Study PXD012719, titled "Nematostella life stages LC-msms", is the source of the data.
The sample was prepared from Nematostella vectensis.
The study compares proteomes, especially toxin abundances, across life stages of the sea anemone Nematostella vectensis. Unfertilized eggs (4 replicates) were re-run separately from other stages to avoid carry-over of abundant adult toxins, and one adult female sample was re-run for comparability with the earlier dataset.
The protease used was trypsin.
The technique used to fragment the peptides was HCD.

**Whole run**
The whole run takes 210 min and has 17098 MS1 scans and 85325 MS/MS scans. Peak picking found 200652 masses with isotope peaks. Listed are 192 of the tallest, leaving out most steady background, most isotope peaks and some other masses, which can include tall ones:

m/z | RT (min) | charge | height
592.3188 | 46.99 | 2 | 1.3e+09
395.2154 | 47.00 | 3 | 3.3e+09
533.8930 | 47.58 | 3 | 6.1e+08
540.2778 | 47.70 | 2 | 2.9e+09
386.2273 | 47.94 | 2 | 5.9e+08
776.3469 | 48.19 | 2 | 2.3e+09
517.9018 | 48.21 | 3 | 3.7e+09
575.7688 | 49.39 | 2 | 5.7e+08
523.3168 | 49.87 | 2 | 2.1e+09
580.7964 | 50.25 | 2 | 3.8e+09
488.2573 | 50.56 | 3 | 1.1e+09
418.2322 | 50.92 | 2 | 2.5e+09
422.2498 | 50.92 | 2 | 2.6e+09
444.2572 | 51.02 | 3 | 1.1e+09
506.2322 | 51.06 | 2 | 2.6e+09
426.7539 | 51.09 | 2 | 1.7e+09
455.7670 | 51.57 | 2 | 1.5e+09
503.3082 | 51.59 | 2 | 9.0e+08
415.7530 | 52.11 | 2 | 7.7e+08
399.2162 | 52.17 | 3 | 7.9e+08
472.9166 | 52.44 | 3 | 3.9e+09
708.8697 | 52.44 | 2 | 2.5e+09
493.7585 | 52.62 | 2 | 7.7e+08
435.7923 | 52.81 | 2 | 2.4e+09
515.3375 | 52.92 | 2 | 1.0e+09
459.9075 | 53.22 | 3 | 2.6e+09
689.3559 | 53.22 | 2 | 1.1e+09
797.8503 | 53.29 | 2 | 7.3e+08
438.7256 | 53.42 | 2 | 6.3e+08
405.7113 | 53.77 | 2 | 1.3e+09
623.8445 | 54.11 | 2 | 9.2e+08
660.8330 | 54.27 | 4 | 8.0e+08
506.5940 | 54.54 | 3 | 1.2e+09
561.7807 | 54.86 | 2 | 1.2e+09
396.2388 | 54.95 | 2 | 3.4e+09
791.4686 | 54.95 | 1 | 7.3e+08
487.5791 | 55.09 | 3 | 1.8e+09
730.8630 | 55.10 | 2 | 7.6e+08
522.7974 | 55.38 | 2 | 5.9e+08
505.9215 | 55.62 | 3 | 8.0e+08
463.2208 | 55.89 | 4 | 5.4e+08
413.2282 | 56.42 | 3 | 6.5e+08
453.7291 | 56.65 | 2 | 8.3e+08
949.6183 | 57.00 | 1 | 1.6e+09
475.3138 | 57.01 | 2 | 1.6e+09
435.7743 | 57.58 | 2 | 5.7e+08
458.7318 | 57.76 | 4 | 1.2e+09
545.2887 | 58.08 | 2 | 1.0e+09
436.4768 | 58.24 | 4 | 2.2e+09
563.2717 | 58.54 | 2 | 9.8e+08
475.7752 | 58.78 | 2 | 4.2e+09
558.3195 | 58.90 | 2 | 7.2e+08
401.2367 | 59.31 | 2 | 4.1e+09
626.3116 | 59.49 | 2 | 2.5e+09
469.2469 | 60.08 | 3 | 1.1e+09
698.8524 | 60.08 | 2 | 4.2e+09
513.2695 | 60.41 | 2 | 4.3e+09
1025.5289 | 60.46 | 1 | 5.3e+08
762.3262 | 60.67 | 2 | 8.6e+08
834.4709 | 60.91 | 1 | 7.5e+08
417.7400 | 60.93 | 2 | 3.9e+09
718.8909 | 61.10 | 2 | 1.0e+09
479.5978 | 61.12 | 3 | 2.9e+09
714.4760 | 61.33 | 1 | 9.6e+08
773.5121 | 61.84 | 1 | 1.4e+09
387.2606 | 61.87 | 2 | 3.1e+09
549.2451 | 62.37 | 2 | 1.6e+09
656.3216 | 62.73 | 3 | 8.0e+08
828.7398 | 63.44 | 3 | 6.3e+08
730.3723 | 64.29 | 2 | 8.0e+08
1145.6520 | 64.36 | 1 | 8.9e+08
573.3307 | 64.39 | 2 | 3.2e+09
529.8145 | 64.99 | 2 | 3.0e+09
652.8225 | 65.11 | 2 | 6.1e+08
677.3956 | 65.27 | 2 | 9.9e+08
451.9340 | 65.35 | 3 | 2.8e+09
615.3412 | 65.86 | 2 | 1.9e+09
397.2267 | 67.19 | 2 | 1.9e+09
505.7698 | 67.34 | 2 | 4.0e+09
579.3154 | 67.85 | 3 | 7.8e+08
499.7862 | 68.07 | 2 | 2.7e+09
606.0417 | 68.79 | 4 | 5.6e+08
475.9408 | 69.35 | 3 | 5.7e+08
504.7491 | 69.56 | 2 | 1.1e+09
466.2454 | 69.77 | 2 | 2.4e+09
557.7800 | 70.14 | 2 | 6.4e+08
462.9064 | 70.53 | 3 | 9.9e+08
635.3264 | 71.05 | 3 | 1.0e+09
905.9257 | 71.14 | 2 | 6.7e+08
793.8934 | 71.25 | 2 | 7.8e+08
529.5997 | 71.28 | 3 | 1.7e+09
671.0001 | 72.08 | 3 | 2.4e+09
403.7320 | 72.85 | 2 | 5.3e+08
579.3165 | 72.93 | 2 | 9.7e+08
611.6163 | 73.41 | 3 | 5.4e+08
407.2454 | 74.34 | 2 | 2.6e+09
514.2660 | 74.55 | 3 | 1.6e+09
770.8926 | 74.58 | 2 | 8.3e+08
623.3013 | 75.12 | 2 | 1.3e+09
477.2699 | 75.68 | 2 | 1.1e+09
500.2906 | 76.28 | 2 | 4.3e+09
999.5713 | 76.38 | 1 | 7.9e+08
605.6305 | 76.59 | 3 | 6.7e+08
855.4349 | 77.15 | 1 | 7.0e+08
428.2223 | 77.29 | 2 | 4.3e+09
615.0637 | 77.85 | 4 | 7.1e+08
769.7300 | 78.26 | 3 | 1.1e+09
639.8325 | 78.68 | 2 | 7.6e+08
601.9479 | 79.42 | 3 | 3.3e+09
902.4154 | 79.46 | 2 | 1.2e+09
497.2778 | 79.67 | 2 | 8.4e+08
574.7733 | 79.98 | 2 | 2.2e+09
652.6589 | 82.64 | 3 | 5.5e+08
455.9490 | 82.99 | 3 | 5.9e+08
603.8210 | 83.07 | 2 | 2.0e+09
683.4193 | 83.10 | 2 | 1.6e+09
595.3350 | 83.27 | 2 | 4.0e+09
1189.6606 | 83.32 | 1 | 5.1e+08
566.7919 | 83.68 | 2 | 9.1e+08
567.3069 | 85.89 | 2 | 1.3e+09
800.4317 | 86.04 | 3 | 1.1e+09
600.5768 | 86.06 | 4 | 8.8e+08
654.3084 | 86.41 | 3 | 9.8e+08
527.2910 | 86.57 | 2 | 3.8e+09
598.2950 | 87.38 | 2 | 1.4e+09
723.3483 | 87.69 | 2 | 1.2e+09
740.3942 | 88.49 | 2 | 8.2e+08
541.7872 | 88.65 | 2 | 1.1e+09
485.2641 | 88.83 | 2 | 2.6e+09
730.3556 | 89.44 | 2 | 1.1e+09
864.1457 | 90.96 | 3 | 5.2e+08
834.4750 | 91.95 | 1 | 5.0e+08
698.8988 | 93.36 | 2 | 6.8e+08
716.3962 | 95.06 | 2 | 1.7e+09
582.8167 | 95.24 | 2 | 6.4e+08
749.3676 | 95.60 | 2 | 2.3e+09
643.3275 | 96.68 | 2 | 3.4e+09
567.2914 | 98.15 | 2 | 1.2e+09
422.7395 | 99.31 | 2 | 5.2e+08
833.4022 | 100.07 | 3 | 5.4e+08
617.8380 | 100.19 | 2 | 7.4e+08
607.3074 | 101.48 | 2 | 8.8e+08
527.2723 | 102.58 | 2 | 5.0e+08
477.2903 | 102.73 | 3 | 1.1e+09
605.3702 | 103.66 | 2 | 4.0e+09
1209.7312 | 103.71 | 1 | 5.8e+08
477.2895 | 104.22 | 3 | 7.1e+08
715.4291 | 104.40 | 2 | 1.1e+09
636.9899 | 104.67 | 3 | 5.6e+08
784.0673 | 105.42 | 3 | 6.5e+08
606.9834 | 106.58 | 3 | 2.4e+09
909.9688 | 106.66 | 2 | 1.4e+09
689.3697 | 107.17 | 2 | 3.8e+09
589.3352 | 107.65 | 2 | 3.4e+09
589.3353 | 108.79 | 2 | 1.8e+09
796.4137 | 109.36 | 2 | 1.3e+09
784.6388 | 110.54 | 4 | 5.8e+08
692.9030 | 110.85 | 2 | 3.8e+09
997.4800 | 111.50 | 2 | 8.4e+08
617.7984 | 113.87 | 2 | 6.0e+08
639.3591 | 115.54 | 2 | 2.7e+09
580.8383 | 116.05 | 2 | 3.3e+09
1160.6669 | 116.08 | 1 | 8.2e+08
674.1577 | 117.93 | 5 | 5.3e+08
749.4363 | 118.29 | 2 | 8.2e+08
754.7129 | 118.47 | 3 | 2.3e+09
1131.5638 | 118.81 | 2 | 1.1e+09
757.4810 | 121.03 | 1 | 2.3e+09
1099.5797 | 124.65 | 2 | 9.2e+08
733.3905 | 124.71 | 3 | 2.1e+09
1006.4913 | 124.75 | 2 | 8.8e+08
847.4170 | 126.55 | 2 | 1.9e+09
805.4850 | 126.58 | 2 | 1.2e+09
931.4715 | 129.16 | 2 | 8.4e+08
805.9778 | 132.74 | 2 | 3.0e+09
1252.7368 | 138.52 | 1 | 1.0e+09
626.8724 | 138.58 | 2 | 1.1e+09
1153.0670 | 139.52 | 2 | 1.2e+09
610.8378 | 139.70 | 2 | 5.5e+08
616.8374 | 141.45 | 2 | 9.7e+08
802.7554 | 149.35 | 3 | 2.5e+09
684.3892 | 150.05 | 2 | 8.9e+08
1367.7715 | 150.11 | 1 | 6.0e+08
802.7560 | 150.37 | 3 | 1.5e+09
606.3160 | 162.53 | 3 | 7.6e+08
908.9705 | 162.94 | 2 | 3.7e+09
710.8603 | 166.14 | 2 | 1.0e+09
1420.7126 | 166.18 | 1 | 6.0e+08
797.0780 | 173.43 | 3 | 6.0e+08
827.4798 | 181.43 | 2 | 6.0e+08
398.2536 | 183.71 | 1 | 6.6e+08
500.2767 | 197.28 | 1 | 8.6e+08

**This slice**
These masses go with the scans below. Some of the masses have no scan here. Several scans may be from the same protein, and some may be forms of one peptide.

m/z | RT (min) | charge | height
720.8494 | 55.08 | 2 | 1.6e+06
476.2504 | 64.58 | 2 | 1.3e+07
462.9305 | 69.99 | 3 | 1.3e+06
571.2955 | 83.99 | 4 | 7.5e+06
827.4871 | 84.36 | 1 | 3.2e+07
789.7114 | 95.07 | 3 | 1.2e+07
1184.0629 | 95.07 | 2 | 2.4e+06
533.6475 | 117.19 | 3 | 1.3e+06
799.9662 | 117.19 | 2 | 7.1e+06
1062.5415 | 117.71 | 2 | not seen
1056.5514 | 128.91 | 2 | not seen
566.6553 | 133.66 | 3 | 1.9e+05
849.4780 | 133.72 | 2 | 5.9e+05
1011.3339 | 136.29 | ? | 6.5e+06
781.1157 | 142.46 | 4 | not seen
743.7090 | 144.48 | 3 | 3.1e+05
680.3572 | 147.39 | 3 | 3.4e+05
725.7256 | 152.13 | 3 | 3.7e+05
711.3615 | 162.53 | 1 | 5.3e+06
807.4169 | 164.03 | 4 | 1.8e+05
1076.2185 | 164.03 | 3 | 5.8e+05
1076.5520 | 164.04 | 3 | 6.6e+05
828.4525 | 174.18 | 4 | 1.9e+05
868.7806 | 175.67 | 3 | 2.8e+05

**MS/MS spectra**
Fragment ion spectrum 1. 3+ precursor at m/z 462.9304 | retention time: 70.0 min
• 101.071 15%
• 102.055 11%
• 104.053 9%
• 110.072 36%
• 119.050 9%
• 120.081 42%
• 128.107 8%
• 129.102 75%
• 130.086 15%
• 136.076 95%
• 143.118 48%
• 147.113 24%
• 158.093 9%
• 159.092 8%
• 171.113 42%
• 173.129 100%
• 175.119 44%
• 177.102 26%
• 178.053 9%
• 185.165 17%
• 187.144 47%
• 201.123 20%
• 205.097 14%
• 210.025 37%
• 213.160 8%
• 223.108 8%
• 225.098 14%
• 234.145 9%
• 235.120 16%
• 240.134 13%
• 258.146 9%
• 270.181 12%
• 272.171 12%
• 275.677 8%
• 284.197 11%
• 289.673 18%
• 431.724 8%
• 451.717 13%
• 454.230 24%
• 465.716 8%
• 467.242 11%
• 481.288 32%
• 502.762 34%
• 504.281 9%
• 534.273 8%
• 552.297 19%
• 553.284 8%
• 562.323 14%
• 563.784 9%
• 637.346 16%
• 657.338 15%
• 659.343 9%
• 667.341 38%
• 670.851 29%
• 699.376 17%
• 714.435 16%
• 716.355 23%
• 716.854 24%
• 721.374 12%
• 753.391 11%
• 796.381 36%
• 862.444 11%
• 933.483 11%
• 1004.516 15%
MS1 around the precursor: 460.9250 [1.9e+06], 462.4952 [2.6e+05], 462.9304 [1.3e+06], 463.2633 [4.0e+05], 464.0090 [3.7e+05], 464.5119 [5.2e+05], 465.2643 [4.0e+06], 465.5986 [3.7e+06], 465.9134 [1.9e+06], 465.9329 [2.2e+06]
Explained peaks:
m/z 136.076: immonium Y
m/z 129.102: y1-H2O
m/z 143.118: a2
m/z 171.113: b2
m/z 110.072: immonium H
m/z 502.762: y9²⁺
m/z 147.113: y1
m/z 552.297: y10²⁺
m/z 699.376: y6
m/z 637.346: y12²⁺
m/z 130.086: y1-NH3
m/z 101.071: immonium Q
m/z 1004.516: y9
m/z 562.323: y5
m/z 270.181: int(GLV)
m/z 467.242: y8²⁺
m/z 933.483: y8
m/z 862.444: y7
m/z 284.197: b3
m/z 504.281: b10-H2O²⁺
m/z 234.145: y2
m/z 431.724: y7²⁺
Leading candidate: LGLVAAYHSLQSK 99%
Protein: Carbohydrate kinase PfkB domain-containing protein (NEMVEDRAFT_v1g192278, A7SQ37)

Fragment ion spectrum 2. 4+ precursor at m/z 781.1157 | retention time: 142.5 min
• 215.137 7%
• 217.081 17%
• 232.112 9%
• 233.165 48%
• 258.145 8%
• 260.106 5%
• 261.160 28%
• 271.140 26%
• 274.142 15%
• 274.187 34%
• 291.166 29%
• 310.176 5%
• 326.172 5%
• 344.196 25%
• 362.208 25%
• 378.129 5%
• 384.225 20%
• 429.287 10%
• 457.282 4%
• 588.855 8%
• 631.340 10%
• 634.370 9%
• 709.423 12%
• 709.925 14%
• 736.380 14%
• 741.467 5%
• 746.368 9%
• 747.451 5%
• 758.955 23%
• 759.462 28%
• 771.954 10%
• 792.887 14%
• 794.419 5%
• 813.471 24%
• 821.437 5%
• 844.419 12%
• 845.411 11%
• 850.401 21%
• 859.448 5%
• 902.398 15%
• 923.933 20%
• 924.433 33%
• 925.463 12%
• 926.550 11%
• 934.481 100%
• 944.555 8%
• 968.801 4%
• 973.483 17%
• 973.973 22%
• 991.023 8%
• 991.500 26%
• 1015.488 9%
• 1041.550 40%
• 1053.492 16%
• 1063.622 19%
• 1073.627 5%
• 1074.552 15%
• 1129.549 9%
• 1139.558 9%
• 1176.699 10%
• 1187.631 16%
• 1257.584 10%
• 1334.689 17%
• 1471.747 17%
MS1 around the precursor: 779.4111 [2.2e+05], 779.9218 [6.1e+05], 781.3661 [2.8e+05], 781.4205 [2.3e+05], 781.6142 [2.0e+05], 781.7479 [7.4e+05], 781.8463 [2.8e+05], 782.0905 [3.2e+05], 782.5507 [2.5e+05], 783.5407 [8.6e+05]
Explained peaks:
m/z 924.433: y16²⁺ M+1
m/z 991.500: y9
m/z 850.401: y15²⁺
m/z 923.933: y16²⁺
m/z 973.483: y17²⁺
m/z 217.081: b2
m/z 1053.492: y18²⁺
m/z 902.398: b8
m/z 792.887: y14²⁺
m/z 844.419: y8
m/z 1257.584: y11
m/z 1015.488: b9
m/z 1129.549: y20-H2O²⁺
m/z 310.176: y2
m/z 968.801: y25³⁺
Leading candidate: SEADKQWGLC[Carbamidomethyl]VFDDVIEHFGTASFAYK as its M+1 isotope 90%
Protein: Importin-5 (NEMVEDRAFT_v1g235624, A7SKV7)

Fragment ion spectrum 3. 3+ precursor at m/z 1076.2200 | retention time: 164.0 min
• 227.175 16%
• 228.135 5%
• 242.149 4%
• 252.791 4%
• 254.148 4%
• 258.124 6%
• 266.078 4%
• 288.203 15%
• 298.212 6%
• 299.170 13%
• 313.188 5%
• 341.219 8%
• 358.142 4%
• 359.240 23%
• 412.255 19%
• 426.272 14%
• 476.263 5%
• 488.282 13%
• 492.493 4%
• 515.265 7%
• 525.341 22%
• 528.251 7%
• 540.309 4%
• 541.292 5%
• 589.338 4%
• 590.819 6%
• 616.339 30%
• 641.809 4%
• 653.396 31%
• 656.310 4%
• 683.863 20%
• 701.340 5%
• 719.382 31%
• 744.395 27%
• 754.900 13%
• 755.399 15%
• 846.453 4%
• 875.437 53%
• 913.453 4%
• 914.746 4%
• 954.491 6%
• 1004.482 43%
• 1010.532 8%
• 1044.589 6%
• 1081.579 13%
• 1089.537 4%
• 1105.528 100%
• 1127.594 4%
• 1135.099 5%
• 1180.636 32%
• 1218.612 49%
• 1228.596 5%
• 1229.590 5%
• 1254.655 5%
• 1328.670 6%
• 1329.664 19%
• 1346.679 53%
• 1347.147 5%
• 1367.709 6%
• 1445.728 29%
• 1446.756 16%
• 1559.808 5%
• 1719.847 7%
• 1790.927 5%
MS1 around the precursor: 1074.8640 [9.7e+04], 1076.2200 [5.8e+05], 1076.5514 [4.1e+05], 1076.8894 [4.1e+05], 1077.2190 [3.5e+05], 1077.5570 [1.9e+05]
Explained peaks:
m/z 1105.528: y9
m/z 875.437: y7
m/z 1346.679: y11
m/z 1218.612: y10
m/z 1004.482: y8
m/z 1180.636: b11
m/z 653.396: b6
m/z 616.339: y5
m/z 1445.728: y12
m/z 744.395: y6
m/z 359.240: y3
m/z 525.341: b5
m/z 412.255: int(IAQV)
m/z 227.175: b2
m/z 288.203: y2
m/z 426.272: b4
m/z 1081.579: b10
m/z 299.170: int(AQV)
m/z 488.282: y4
m/z 341.219: int(LVQ)
m/z 1010.532: b9
m/z 528.251: int(PMEAV)
m/z 1328.670: y11-H2O
m/z 258.124: int(WA)
m/z 298.212: b3
m/z 228.135: int(QV)
m/z 313.188: int(IAQ)
m/z 358.142: int(PME)
m/z 242.149: int(QL)
Leading candidate: IIAQVQPMEAVWAAC[Carbamidomethyl]LVQLTEMQQEALR 99%
Protein: Importin-5 (NEMVEDRAFT_v1g235624, A7SKV7)

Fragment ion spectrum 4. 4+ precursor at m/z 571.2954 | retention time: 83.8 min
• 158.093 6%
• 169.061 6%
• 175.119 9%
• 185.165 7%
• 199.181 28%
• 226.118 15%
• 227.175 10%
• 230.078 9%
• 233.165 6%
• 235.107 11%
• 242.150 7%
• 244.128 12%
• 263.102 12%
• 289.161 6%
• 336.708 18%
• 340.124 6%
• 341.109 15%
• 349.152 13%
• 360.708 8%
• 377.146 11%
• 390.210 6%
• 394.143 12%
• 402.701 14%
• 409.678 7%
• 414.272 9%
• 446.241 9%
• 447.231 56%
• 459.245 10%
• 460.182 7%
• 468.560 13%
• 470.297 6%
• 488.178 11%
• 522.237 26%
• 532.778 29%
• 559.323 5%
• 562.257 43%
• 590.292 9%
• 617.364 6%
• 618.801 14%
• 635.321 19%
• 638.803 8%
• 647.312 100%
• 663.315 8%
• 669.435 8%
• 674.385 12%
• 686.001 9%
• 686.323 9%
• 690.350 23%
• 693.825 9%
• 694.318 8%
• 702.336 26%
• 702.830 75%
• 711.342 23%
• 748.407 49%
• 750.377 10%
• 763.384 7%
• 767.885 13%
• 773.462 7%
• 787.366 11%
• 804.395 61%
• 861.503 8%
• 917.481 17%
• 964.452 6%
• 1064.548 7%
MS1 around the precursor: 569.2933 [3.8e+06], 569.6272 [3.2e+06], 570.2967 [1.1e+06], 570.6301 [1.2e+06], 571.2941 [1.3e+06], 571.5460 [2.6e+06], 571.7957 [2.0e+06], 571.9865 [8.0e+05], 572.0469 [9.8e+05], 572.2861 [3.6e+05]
Explained peaks:
m/z 647.312: y13²⁺
m/z 702.830: y14-NH3²⁺
m/z 804.395: y8
m/z 447.231: y5
m/z 748.407: b6
m/z 562.257: y6
m/z 532.778: y10²⁺
m/z 199.181: a2
m/z 522.237: int(KDFM)
m/z 702.336: y14-H2O²⁺
m/z 690.350: y7
m/z 711.342: y14²⁺
m/z 917.481: y9
m/z 402.701: y8²⁺
m/z 618.801: y12²⁺
m/z 767.885: y15²⁺
m/z 263.102: int(DF)
m/z 244.128: int(KD)
m/z 394.143: int(DFM)
m/z 377.146: int(GGDF)
m/z 235.107: int(DF-CO)
m/z 787.366: y8-NH3
m/z 459.245: y9²⁺
m/z 227.175: b2
m/z 230.078: int(GGD)
m/z 590.292: y11²⁺
m/z 175.119: y1
m/z 686.001: y19³⁺
m/z 638.803: y13-NH3²⁺
m/z 242.150: int(IQ)
m/z 1064.548: y10
m/z 289.161: y3
m/z 390.210: y4
m/z 158.093: y1-NH3
m/z 617.364: b5
m/z 964.452: y18²⁺
m/z 470.297: b4
Leading candidate: IIKDFMIQGGDFINKDGTGGR 99%
Protein: Peptidyl-prolyl cis-trans isomerase (NEMVEDRAFT_v1g215109, A7SNV4)

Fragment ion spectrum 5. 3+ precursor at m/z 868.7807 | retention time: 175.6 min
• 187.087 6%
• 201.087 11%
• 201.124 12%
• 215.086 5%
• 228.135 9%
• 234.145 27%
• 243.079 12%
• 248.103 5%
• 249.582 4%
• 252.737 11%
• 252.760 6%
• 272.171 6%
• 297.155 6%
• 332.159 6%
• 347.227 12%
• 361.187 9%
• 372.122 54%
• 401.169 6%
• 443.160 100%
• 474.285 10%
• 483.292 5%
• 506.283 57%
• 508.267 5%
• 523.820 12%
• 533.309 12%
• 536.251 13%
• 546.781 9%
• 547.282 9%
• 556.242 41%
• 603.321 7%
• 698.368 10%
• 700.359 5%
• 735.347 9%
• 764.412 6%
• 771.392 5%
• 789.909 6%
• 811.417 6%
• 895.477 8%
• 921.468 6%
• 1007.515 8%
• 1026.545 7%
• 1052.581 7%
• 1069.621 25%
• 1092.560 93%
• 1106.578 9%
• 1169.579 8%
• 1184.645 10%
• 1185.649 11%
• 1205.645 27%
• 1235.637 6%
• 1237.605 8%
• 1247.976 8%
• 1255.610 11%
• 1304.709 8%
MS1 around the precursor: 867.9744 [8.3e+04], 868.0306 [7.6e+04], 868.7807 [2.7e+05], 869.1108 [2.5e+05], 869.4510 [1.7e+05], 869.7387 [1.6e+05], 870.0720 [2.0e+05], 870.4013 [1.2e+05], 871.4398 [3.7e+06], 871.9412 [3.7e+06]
Explained peaks:
m/z 443.160: b4
m/z 1092.560: y9
m/z 506.283: y4
m/z 372.122: b3
m/z 556.242: b5
m/z 1205.645: y10
m/z 201.124: int(VT)
m/z 243.079: b2
m/z 201.087: int(EA)
m/z 547.282: y9²⁺ M+1
m/z 546.781: y9²⁺
m/z 228.135: int(LN)
m/z 735.347: y6
m/z 1304.709: y11
m/z 603.321: y10²⁺
m/z 272.171: y2
m/z 811.417: y14²⁺
m/z 215.086: a2
Leading candidate: [Gln->pyro-Glu]-QMEALLQSVTDTVLPFLNDPHPR 90%
Protein: Importin-5 (NEMVEDRAFT_v1g235624, A7SKV7)

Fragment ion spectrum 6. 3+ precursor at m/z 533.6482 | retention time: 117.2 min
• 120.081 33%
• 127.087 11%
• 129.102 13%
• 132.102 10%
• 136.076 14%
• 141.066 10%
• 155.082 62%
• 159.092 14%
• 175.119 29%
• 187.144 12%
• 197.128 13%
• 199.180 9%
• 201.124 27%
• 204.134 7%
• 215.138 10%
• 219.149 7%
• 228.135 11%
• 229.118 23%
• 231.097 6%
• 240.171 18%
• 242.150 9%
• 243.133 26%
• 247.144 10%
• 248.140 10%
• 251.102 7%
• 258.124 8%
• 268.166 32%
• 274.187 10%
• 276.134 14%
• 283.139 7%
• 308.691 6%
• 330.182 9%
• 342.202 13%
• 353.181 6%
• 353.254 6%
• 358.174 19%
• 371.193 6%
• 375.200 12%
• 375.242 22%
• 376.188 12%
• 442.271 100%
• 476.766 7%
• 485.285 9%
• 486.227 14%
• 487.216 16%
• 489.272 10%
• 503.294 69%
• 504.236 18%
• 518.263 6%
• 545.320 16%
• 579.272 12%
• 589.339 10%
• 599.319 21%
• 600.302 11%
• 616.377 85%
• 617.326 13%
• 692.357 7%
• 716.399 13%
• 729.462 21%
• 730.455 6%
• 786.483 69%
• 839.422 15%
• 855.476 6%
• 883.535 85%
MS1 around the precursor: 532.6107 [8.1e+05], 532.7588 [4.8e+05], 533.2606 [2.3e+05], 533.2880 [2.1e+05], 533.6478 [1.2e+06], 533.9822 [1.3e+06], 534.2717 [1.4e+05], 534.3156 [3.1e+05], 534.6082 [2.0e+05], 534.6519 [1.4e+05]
Explained peaks:
m/z 442.271: y8²⁺
m/z 616.377: y5
m/z 883.535: y8
m/z 786.483: y7
m/z 503.294: y4
m/z 155.082: int(PG)
m/z 120.081: immonium F
m/z 268.166: int(PGI)
m/z 175.119: y1
m/z 201.124: int(TV)
m/z 243.133: int(EL)
m/z 229.118: int(VE)
m/z 599.319: b5-H2O
m/z 729.462: y6
m/z 358.174: b3-NH3
m/z 487.216: b4-NH3
m/z 276.134: b2
m/z 716.399: b6
m/z 617.326: b5
m/z 197.128: int(VP)
m/z 342.202: int(VEL)
m/z 375.200: b3
m/z 376.188: int(FVE)
m/z 127.087: int(PG-CO)
m/z 600.302: b5-NH3
m/z 247.144: int(FV)
m/z 215.138: int(EL-CO)
m/z 248.140: a2
m/z 489.272: int(FVEL)
m/z 274.187: y2
m/z 242.150: int(IQ)
m/z 485.285: y4-H2O
m/z 258.124: b2-H2O
m/z 219.149: int(FV-CO)
m/z 308.691: y5²⁺
Leading candidate: QFVELVPGIIQTVR 99%
Protein: Importin-5 (NEMVEDRAFT_v1g235624, A7SKV7)

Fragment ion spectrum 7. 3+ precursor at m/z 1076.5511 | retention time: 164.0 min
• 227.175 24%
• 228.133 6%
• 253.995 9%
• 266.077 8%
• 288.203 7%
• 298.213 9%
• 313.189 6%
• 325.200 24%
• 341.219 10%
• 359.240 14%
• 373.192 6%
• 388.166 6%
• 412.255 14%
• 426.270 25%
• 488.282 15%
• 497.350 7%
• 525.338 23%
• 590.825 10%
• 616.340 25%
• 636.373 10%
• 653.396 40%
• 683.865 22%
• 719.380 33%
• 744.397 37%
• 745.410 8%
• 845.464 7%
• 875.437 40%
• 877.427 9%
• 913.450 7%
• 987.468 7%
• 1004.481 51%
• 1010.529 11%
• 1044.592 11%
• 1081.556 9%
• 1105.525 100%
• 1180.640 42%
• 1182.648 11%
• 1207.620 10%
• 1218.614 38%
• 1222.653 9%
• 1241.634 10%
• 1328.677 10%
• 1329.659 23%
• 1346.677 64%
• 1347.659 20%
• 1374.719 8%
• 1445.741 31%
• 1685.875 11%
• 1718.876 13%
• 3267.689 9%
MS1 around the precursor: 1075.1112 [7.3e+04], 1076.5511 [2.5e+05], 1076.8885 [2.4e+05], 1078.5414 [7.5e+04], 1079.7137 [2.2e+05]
Explained peaks:
m/z 1105.525: y9
m/z 1346.677: y11
m/z 1004.481: y8
m/z 1180.640: b11
m/z 875.437: y7
m/z 653.396: b6
m/z 1218.614: y10
m/z 744.397: y6
m/z 1445.741: y12
m/z 616.340: y5
m/z 426.270: b4
m/z 227.175: b2
m/z 1329.659: y11-NH3
m/z 525.338: b5
m/z 488.282: y4
m/z 359.240: y3
m/z 412.255: int(IAQV)
m/z 1010.529: b9
m/z 636.373: b6-NH3
m/z 341.219: int(LVQ)
m/z 1081.556: b10
m/z 298.213: b3
m/z 288.203: y2
m/z 373.192: int(C[Carbamidomethyl]LV)
m/z 313.189: int(IAQ)
m/z 388.166: int(MQQ)
m/z 228.133: int(QV)
Leading candidate: IIAQVQPMEAVWAAC[Carbamidomethyl]LVQLTEMQQEALR as its M+1 isotope 99%
Protein: Importin-5 (NEMVEDRAFT_v1g235624, A7SKV7)

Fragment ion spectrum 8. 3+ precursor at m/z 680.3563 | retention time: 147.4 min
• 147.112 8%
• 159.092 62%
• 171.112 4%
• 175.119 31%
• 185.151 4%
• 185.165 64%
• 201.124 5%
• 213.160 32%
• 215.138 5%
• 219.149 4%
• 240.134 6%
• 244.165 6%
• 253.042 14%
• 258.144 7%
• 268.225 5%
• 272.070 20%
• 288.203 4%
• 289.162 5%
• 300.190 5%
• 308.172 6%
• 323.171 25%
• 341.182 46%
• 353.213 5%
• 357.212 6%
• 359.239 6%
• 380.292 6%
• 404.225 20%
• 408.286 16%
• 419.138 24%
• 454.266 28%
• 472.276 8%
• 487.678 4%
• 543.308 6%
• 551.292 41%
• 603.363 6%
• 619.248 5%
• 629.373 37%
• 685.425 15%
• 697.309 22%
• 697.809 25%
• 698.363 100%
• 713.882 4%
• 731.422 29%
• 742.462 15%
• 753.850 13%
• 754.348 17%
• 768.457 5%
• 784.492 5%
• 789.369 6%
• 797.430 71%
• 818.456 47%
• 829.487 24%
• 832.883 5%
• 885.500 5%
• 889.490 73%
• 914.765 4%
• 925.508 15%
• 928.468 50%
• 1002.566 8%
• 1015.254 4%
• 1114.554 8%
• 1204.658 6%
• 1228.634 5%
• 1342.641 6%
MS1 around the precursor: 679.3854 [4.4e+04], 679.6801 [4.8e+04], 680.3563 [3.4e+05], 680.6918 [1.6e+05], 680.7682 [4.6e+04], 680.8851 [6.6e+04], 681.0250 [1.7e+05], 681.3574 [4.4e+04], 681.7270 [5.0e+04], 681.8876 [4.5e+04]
Explained peaks:
m/z 698.363: y5
m/z 797.430: y6
m/z 185.165: a2
m/z 159.092: immonium W
m/z 928.468: y7
m/z 551.292: y4
m/z 213.160: b2
m/z 175.119: y1
m/z 404.225: y3
m/z 925.508: b9
m/z 1114.554: y8
m/z 258.144: int(SAV)
m/z 1342.641: y10
m/z 240.134: int(SAV-H2O)
m/z 201.124: int(IS)
m/z 353.213: b4-H2O
m/z 300.190: b3
m/z 171.112: int(AV)
Leading candidate: VISAVNLNNWMVFFTQR 99%
Protein: Piwi2 (A0A286RTI8)

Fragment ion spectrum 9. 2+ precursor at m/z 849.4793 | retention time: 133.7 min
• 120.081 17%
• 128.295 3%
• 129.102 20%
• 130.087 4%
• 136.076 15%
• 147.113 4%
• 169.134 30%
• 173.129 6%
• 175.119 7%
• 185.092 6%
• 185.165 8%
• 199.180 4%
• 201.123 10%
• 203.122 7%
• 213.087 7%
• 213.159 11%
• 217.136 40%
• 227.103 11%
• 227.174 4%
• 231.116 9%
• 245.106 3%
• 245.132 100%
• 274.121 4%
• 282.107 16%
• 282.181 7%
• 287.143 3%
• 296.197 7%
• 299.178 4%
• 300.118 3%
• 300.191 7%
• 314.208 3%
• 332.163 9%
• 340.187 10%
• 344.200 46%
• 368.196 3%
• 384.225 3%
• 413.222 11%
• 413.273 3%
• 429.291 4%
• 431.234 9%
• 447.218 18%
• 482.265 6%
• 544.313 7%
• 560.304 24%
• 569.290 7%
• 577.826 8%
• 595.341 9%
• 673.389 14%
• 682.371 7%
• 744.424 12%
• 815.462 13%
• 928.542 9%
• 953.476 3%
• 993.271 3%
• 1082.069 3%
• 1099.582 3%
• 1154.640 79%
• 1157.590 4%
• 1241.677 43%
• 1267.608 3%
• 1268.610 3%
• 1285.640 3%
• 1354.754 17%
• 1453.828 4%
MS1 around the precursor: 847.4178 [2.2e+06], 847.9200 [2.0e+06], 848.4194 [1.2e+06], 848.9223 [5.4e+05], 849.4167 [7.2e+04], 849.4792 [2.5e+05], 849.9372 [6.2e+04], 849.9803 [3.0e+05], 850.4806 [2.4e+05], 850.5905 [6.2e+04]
Explained peaks:
m/z 245.132: b2
m/z 1154.640: y11
m/z 344.200: b3
m/z 1241.677: y12
m/z 217.136: a2
m/z 560.304: y5
m/z 129.102: y1-H2O
m/z 447.218: y4
m/z 1354.754: y13
m/z 673.389: y6
m/z 815.462: y8
m/z 744.424: y7
m/z 213.159: int(VL)
m/z 227.103: int(PE)
m/z 201.123: int(LS)
m/z 340.187: int(PEL)
m/z 431.234: int(MVLS)
m/z 928.542: y9
m/z 595.341: int(PELAAI)
m/z 231.116: int(MV)
m/z 185.165: int(VL-CO)
m/z 577.826: y11²⁺
m/z 300.191: int(VLS)
m/z 203.122: int(MV-CO)
m/z 544.313: b5
m/z 282.181: int(VLS-H2O)
m/z 185.092: int(SP)
m/z 173.129: int(LS-CO)
m/z 199.180: int(IL-CO)
m/z 227.174: int(IL)
m/z 1453.828: y14
m/z 130.087: y1-NH3
m/z 147.113: y1
Leading candidate: LMVLSPELAAILGQDK 99%
Protein: Uncharacterized protein (NEMVEDRAFT_v1g241781, A7RZK2)

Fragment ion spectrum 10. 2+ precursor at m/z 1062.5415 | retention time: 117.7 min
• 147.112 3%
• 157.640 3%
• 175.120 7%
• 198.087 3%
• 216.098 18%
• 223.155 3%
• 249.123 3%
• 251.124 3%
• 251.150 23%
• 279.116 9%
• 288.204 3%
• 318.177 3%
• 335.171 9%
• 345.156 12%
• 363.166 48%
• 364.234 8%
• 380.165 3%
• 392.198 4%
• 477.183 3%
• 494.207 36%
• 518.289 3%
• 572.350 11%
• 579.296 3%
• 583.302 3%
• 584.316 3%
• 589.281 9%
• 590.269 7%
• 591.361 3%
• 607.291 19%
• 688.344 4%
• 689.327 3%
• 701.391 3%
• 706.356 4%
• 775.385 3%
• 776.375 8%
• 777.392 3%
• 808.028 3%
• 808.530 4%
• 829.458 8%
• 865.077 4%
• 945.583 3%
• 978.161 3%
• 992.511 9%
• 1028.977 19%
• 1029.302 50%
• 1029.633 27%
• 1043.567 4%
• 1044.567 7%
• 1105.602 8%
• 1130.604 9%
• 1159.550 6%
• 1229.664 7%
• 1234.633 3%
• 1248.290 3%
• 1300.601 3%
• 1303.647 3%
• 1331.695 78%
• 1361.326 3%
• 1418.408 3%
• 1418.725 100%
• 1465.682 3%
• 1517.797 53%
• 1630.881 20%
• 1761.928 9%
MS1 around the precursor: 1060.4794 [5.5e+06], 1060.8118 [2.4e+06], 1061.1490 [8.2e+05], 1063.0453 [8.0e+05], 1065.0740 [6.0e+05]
Explained peaks:
m/z 1418.725: y12
m/z 1331.695: y11
m/z 1517.797: y13
m/z 363.166: b3
m/z 494.207: b4
m/z 1630.881: y14
m/z 607.291: b5
m/z 216.098: b2
m/z 345.156: b3-H2O
m/z 572.350: y5
m/z 589.281: b5-H2O
m/z 992.511: y8
m/z 279.116: int(FM)
m/z 335.171: a3
m/z 1761.928: y15
m/z 829.458: y7
m/z 1105.602: y9
m/z 175.120: y1
m/z 590.269: b5-NH3
m/z 706.356: b6
m/z 392.198: int(FMI)
m/z 688.344: b6-H2O
m/z 689.327: b6-NH3
m/z 288.204: y2
m/z 775.385: b7-H2O
m/z 579.296: a5
m/z 198.087: b2-H2O
m/z 701.391: y6
m/z 380.165: int(TFM)
m/z 249.123: int(TF)
m/z 477.183: b4-NH3
m/z 1234.633: y10
Leading candidate: NTFMIVSPELYQEGQVLR 99%
Protein: Cilia- and flagella-associated protein 161 (NEMVEDRAFT_v1g242384, A7S2G6)

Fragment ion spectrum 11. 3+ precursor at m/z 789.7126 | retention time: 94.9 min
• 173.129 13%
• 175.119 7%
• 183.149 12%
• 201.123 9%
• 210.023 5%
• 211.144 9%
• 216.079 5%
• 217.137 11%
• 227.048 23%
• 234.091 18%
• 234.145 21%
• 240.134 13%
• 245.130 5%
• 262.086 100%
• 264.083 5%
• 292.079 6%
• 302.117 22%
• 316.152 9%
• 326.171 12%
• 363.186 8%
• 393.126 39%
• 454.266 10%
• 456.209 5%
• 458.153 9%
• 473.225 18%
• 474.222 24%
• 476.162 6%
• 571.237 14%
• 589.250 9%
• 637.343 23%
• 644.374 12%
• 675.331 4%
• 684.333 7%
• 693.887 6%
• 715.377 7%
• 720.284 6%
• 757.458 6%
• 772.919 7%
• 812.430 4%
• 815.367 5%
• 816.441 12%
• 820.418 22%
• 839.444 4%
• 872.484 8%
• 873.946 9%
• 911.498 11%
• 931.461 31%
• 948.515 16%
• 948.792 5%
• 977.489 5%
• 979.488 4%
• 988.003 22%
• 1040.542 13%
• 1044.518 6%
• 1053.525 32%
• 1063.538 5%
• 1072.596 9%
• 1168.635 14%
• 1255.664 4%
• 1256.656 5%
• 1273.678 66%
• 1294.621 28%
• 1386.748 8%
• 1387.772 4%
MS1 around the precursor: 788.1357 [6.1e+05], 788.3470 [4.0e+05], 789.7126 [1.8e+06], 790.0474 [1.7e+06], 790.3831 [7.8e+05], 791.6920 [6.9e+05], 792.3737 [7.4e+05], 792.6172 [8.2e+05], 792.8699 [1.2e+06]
Explained peaks:
m/z 262.086: b2
m/z 1273.678: y11
m/z 393.126: b3
m/z 1053.525: y19²⁺
m/z 931.461: y17²⁺
m/z 637.343: y11²⁺
m/z 988.003: y18²⁺
m/z 820.418: y7
m/z 234.145: y2
m/z 234.091: a2
m/z 948.515: y8
m/z 326.171: int(PLD)
m/z 183.149: int(LP-CO)
m/z 816.441: y15²⁺
m/z 217.137: int(MI-CO)
m/z 454.266: int(PLDK)
m/z 211.144: int(LP)
m/z 873.946: y16²⁺
m/z 363.186: y3
m/z 715.377: int(PFNVEK)
m/z 772.919: y14²⁺
m/z 693.887: y12²⁺
m/z 292.079: int(C[Carbamidomethyl]M)
m/z 1044.518: y19-H2O²⁺
m/z 1063.538: y9
m/z 245.130: int(MI)
m/z 264.083: int(C[Carbamidomethyl]M-CO)
m/z 1256.656: y11-NH3
m/z 979.488: y18-NH3²⁺
m/z 1255.664: y11-H2O
Leading candidate: TC[Carbamidomethyl]MIDDSGTLPLDKPFNVEKS 99%
Protein: Peptidyl-prolyl cis-trans isomerase (NEMVEDRAFT_v1g215109, A7SNV4)

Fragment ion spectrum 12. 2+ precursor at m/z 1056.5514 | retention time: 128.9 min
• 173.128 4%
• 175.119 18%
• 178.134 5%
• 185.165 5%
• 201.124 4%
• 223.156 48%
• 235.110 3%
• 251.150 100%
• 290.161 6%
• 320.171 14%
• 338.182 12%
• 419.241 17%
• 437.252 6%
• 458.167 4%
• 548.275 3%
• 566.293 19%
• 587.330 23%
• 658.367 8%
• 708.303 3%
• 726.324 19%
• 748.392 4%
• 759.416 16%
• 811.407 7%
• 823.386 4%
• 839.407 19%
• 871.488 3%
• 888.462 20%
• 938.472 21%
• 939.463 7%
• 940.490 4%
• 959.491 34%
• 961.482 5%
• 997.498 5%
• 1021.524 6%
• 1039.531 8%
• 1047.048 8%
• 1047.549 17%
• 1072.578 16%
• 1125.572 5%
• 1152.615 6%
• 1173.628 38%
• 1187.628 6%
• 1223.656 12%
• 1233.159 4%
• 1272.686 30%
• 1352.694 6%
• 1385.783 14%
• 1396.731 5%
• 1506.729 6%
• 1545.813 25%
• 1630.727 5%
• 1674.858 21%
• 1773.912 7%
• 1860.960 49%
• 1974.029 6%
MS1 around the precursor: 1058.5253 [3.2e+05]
Explained peaks:
m/z 251.150: b2
m/z 1860.960: y17
m/z 223.156: a2
m/z 1173.628: y11
m/z 959.491: y9
m/z 1272.686: y12
m/z 1545.813: y14
m/z 587.330: y5
m/z 938.472: b8
m/z 1674.858: y15
m/z 888.462: y8
m/z 839.407: b7
m/z 566.293: b5
m/z 726.324: b6
m/z 175.119: y1
m/z 419.241: y3
m/z 1047.549: prec-NH3²⁺
m/z 1072.578: y10
m/z 759.416: y7
m/z 320.171: b3-H2O
m/z 1385.783: y13
m/z 338.182: b3
m/z 1223.656: b11
m/z 1039.531: b9
m/z 658.367: y6
m/z 1047.048: prec-H2O²⁺
m/z 811.407: b15²⁺
m/z 1773.912: y16
m/z 1152.615: b10
m/z 1352.694: b12
m/z 1021.524: b9-H2O
m/z 1974.029: y18
m/z 437.252: b4
m/z 201.124: int(LS)
m/z 173.128: int(LS-CO)
m/z 708.303: b6-H2O
m/z 548.275: b5-H2O
Leading candidate: HLSVEC[Carbamidomethyl]IVTLAETAPAMIR as its M+1 isotope 99%
Protein: Importin-5 (NEMVEDRAFT_v1g235624, A7SKV7)

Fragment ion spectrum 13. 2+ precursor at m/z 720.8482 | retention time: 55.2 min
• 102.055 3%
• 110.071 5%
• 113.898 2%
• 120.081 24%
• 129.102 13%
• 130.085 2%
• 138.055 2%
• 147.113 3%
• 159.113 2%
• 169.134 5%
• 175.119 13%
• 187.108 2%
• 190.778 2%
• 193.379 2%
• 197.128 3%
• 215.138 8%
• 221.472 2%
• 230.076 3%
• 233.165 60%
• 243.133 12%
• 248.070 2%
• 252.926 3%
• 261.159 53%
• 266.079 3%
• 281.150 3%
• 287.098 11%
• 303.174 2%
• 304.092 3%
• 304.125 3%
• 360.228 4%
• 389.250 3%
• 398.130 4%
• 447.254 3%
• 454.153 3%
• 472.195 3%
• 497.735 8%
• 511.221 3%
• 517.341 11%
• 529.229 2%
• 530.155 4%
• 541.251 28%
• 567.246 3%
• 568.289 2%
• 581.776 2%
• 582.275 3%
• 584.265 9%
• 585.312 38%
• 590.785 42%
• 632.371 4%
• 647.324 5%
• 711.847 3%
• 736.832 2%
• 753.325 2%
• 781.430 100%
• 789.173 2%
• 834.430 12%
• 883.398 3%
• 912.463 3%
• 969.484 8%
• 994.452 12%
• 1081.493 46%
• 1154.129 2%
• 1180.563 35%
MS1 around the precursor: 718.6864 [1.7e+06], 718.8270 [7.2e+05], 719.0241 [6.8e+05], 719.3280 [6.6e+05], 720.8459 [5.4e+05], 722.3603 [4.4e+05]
Explained peaks:
m/z 781.430: y7
m/z 590.785: y11-H2O²⁺
m/z 585.312: y5
m/z 1180.563: y11-H2O
m/z 175.119: y1
m/z 243.133: b2
m/z 287.098: int(NDG)
m/z 215.138: a2
m/z 969.484: y9
m/z 169.134: int(PV-CO)
m/z 304.092: int(DGM)
m/z 511.221: b5-H2O
m/z 472.195: b4
m/z 711.847: prec-H2O²⁺
m/z 197.128: int(PV)
m/z 230.076: int(ND)
m/z 102.055: immonium E
m/z 912.463: y8
m/z 303.174: y2
m/z 529.229: b5
m/z 568.289: y5-NH3
Leading candidate: LENDGMPVPANQR 99%
Protein: Cilia- and flagella-associated protein 161 (NEMVEDRAFT_v1g242384, A7S2G6)

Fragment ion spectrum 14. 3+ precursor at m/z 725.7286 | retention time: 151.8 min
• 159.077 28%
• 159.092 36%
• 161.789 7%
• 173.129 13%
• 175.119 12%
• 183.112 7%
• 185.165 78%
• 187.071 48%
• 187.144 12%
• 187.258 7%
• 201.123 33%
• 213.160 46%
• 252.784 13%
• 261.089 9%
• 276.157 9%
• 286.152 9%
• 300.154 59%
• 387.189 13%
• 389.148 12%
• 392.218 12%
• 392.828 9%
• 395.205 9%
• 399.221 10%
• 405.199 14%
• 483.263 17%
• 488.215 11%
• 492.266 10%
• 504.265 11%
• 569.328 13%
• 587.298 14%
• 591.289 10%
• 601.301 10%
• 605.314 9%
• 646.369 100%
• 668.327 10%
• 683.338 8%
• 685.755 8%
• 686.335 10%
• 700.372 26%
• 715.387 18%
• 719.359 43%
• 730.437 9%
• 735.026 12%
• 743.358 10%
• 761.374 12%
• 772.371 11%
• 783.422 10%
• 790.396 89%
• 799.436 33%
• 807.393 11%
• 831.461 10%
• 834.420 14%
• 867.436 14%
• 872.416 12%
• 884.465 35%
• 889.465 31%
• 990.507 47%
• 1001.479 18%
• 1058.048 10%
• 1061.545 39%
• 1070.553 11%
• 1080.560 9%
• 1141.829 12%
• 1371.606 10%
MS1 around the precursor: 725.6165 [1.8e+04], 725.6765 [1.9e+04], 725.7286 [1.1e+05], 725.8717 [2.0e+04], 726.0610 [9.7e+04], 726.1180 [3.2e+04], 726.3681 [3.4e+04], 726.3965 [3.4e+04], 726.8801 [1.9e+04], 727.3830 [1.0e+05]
Explained peaks:
m/z 790.396: y7
m/z 185.165: a2
m/z 990.507: y9
m/z 213.160: b2
m/z 719.359: y6
m/z 1061.545: y10
m/z 201.123: int(VT)
m/z 799.436: b7
m/z 889.465: y8
m/z 700.372: b6
m/z 587.298: y5-H2O
m/z 405.199: y3
m/z 173.129: int(VT-CO)
m/z 387.189: y3-H2O
m/z 389.148: int(MEQ)
m/z 488.215: int(VMEQ)
m/z 504.265: y4
m/z 601.301: b5
m/z 605.314: y5
m/z 276.157: y2
m/z 261.089: int(ME)
m/z 683.338: b6-NH3
m/z 183.112: int(VT-H2O)
Leading candidate: LVMEQVVTTLATVANTVEEK 90%
Protein: Importin-5 (NEMVEDRAFT_v1g235624, A7SKV7)

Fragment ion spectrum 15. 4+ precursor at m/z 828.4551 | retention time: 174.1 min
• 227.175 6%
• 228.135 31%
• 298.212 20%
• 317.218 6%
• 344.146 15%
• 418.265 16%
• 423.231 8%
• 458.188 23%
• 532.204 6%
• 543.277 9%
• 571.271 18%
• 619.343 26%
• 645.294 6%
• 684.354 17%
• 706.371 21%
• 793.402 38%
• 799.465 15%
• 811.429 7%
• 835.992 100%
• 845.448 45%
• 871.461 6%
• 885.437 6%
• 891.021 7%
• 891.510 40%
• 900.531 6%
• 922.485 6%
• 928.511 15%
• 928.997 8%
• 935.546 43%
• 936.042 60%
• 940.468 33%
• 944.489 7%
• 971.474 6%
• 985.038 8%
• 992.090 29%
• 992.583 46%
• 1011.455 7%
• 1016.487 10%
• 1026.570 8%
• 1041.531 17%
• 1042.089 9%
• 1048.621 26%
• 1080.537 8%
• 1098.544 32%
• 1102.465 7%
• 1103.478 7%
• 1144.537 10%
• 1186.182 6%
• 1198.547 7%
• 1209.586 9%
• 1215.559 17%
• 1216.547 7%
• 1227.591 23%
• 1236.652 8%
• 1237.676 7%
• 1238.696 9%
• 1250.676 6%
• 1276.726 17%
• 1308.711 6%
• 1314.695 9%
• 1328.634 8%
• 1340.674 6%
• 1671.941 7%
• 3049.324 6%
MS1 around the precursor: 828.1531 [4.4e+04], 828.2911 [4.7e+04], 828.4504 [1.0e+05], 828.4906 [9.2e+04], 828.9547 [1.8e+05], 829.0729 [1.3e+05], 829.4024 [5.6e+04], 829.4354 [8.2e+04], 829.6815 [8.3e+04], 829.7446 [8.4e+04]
Explained peaks:
m/z 835.992: y15²⁺
m/z 936.042: y17²⁺ M+1
m/z 935.546: y17²⁺
m/z 891.510: y16-NH3²⁺
m/z 228.135: b2
m/z 992.090: y18²⁺
m/z 1048.621: y19²⁺
m/z 458.188: b4
m/z 298.212: int(LLA)
m/z 571.271: b5
m/z 684.354: b6
m/z 1276.726: y11
m/z 1215.559: b10
m/z 418.265: y4
m/z 344.146: int(LDD)
m/z 543.277: a5
m/z 1328.634: b11
m/z 1026.570: y9
m/z 1103.478: b9 M+1
m/z 1102.465: b9
m/z 891.021: y16-H2O²⁺
m/z 1198.547: b10-NH3
m/z 317.218: y3
m/z 532.204: int(IEEC[Carbamidomethyl])
Leading candidate: NLDDIIEEC[Carbamidomethyl]LLLAQPLLAHIHC[Carbamidomethyl]LVVTLGK 90%
Protein: Carbohydrate kinase PfkB domain-containing protein (NEMVEDRAFT_v1g192278, A7SQ37)

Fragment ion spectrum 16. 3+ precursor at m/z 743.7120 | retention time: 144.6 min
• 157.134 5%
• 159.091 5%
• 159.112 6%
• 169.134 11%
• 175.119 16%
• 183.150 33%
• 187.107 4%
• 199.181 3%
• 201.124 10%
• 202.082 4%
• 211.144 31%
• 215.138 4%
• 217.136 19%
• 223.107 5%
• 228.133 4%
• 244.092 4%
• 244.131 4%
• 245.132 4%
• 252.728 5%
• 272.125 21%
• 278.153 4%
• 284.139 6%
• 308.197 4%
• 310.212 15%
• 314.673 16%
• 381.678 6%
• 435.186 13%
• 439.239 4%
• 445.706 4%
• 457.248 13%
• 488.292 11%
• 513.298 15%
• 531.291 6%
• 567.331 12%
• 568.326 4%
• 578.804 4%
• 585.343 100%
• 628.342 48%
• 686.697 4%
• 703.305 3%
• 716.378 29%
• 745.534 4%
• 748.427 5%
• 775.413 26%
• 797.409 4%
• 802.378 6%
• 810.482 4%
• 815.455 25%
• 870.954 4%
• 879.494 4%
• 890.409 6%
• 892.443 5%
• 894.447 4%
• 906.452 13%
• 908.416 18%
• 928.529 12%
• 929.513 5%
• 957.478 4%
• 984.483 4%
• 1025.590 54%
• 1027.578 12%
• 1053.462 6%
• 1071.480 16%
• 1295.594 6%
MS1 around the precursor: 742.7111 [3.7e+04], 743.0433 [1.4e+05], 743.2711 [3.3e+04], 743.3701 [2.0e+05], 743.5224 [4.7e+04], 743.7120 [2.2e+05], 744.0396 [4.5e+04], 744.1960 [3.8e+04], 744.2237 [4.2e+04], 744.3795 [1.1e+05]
Explained peaks:
m/z 585.343: y5
m/z 1025.590: y9
m/z 183.150: int(PL-CO)
m/z 211.144: int(PL)
m/z 716.378: y6
m/z 815.455: y7
m/z 217.136: a2
m/z 908.416: b8
m/z 1071.480: b9
m/z 310.212: int(PLV)
m/z 513.298: y9²⁺
m/z 435.186: int(GTEF)
m/z 928.529: y8
m/z 488.292: y4
m/z 1053.462: b9-H2O
m/z 284.139: b3-H2O
m/z 890.409: b8-H2O
m/z 308.197: int(PPL)
m/z 245.132: b2
m/z 278.153: y2
m/z 439.239: int(MPPL)
Leading candidate: IMGTEFTQYMPLVMPPLMK as its M+2 isotope 99%
Protein: Importin-5 (NEMVEDRAFT_v1g235624, A7SKV7)

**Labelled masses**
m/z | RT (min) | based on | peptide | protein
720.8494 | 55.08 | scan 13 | LENDGMPVPANQR | Cilia- and flagella-associated protein 161 (A7S2G6)
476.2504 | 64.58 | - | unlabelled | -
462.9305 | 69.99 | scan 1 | LGLVAAYHSLQSK | Carbohydrate kinase PfkB domain-containing protein (A7SQ37)
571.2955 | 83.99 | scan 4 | IIKDFMIQGGDFINKDGTGGR | Peptidyl-prolyl cis-trans isomerase (A7SNV4)
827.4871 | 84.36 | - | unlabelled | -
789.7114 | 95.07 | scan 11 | TC[Carbamidomethyl]MIDDSGTLPLDKPFNVEKS | Peptidyl-prolyl cis-trans isomerase (A7SNV4)
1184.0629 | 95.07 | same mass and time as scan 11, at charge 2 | TC[Carbamidomethyl]MIDDSGTLPLDKPFNVEKS | Peptidyl-prolyl cis-trans isomerase (A7SNV4)
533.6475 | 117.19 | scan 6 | QFVELVPGIIQTVR | Importin-5 (A7SKV7)
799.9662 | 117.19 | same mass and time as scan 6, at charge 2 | QFVELVPGIIQTVR | Importin-5 (A7SKV7)
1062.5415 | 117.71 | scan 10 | NTFMIVSPELYQEGQVLR | Cilia- and flagella-associated protein 161 (A7S2G6)
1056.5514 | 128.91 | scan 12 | HLSVEC[Carbamidomethyl]IVTLAETAPAMIR as its M+1 isotope | Importin-5 (A7SKV7)
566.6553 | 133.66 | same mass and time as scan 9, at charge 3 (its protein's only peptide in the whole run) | LMVLSPELAAILGQDK | Uncharacterized protein (A7RZK2) (rests on one peptide)
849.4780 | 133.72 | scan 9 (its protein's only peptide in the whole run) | LMVLSPELAAILGQDK | Uncharacterized protein (A7RZK2) (rests on one peptide)
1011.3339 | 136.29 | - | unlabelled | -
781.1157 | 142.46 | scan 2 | SEADKQWGLC[Carbamidomethyl]VFDDVIEHFGTASFAYK as its M+1 isotope | Importin-5 (A7SKV7)
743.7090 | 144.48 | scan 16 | IMGTEFTQYMPLVMPPLMK as its M+2 isotope | Importin-5 (A7SKV7)
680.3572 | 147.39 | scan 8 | VISAVNLNNWMVFFTQR | Piwi2 (A0A286RTI8)
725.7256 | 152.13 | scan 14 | LVMEQVVTTLATVANTVEEK | Importin-5 (A7SKV7)
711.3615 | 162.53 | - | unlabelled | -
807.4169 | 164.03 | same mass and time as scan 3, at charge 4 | IIAQVQPMEAVWAAC[Carbamidomethyl]LVQLTEMQQEALR | Importin-5 (A7SKV7)
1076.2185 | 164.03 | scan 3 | IIAQVQPMEAVWAAC[Carbamidomethyl]LVQLTEMQQEALR | Importin-5 (A7SKV7)
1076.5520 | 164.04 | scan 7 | IIAQVQPMEAVWAAC[Carbamidomethyl]LVQLTEMQQEALR as its M+1 isotope | Importin-5 (A7SKV7)
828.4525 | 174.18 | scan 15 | NLDDIIEEC[Carbamidomethyl]LLLAQPLLAHIHC[Carbamidomethyl]LVVTLGK | Carbohydrate kinase PfkB domain-containing protein (A7SQ37)
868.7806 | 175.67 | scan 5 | [Gln->pyro-Glu]-QMEALLQSVTDTVLPFLNDPHPR | Importin-5 (A7SKV7)

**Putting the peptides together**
- Scans 1 and 15: 2 peptides of Carbohydrate kinase PfkB domain-containing protein (NEMVEDRAFT_v1g192278, A7SQ37). These scans cover residues 497-525 and 598-610 of its 627 residues.
- Scans 2, 3, 5, 6, 7, 12, 14 and 16: 7 peptides of Importin-5 (NEMVEDRAFT_v1g235624, A7SKV7). These scans cover residues 195-208, 261-279, 376-398, 491-510, 598-616, 866-892 and 1052-1079 of its 1088 residues.
- Scans 4 and 11: 2 peptides of Peptidyl-prolyl cis-trans isomerase (NEMVEDRAFT_v1g215109, A7SNV4). These scans cover residues 88-108 and 187-207 of its 207 residues.
- Scans 10 and 13: 2 peptides of Cilia- and flagella-associated protein 161 (NEMVEDRAFT_v1g242384, A7S2G6). These scans cover residues 94-111 and 172-184 of its 285 residues.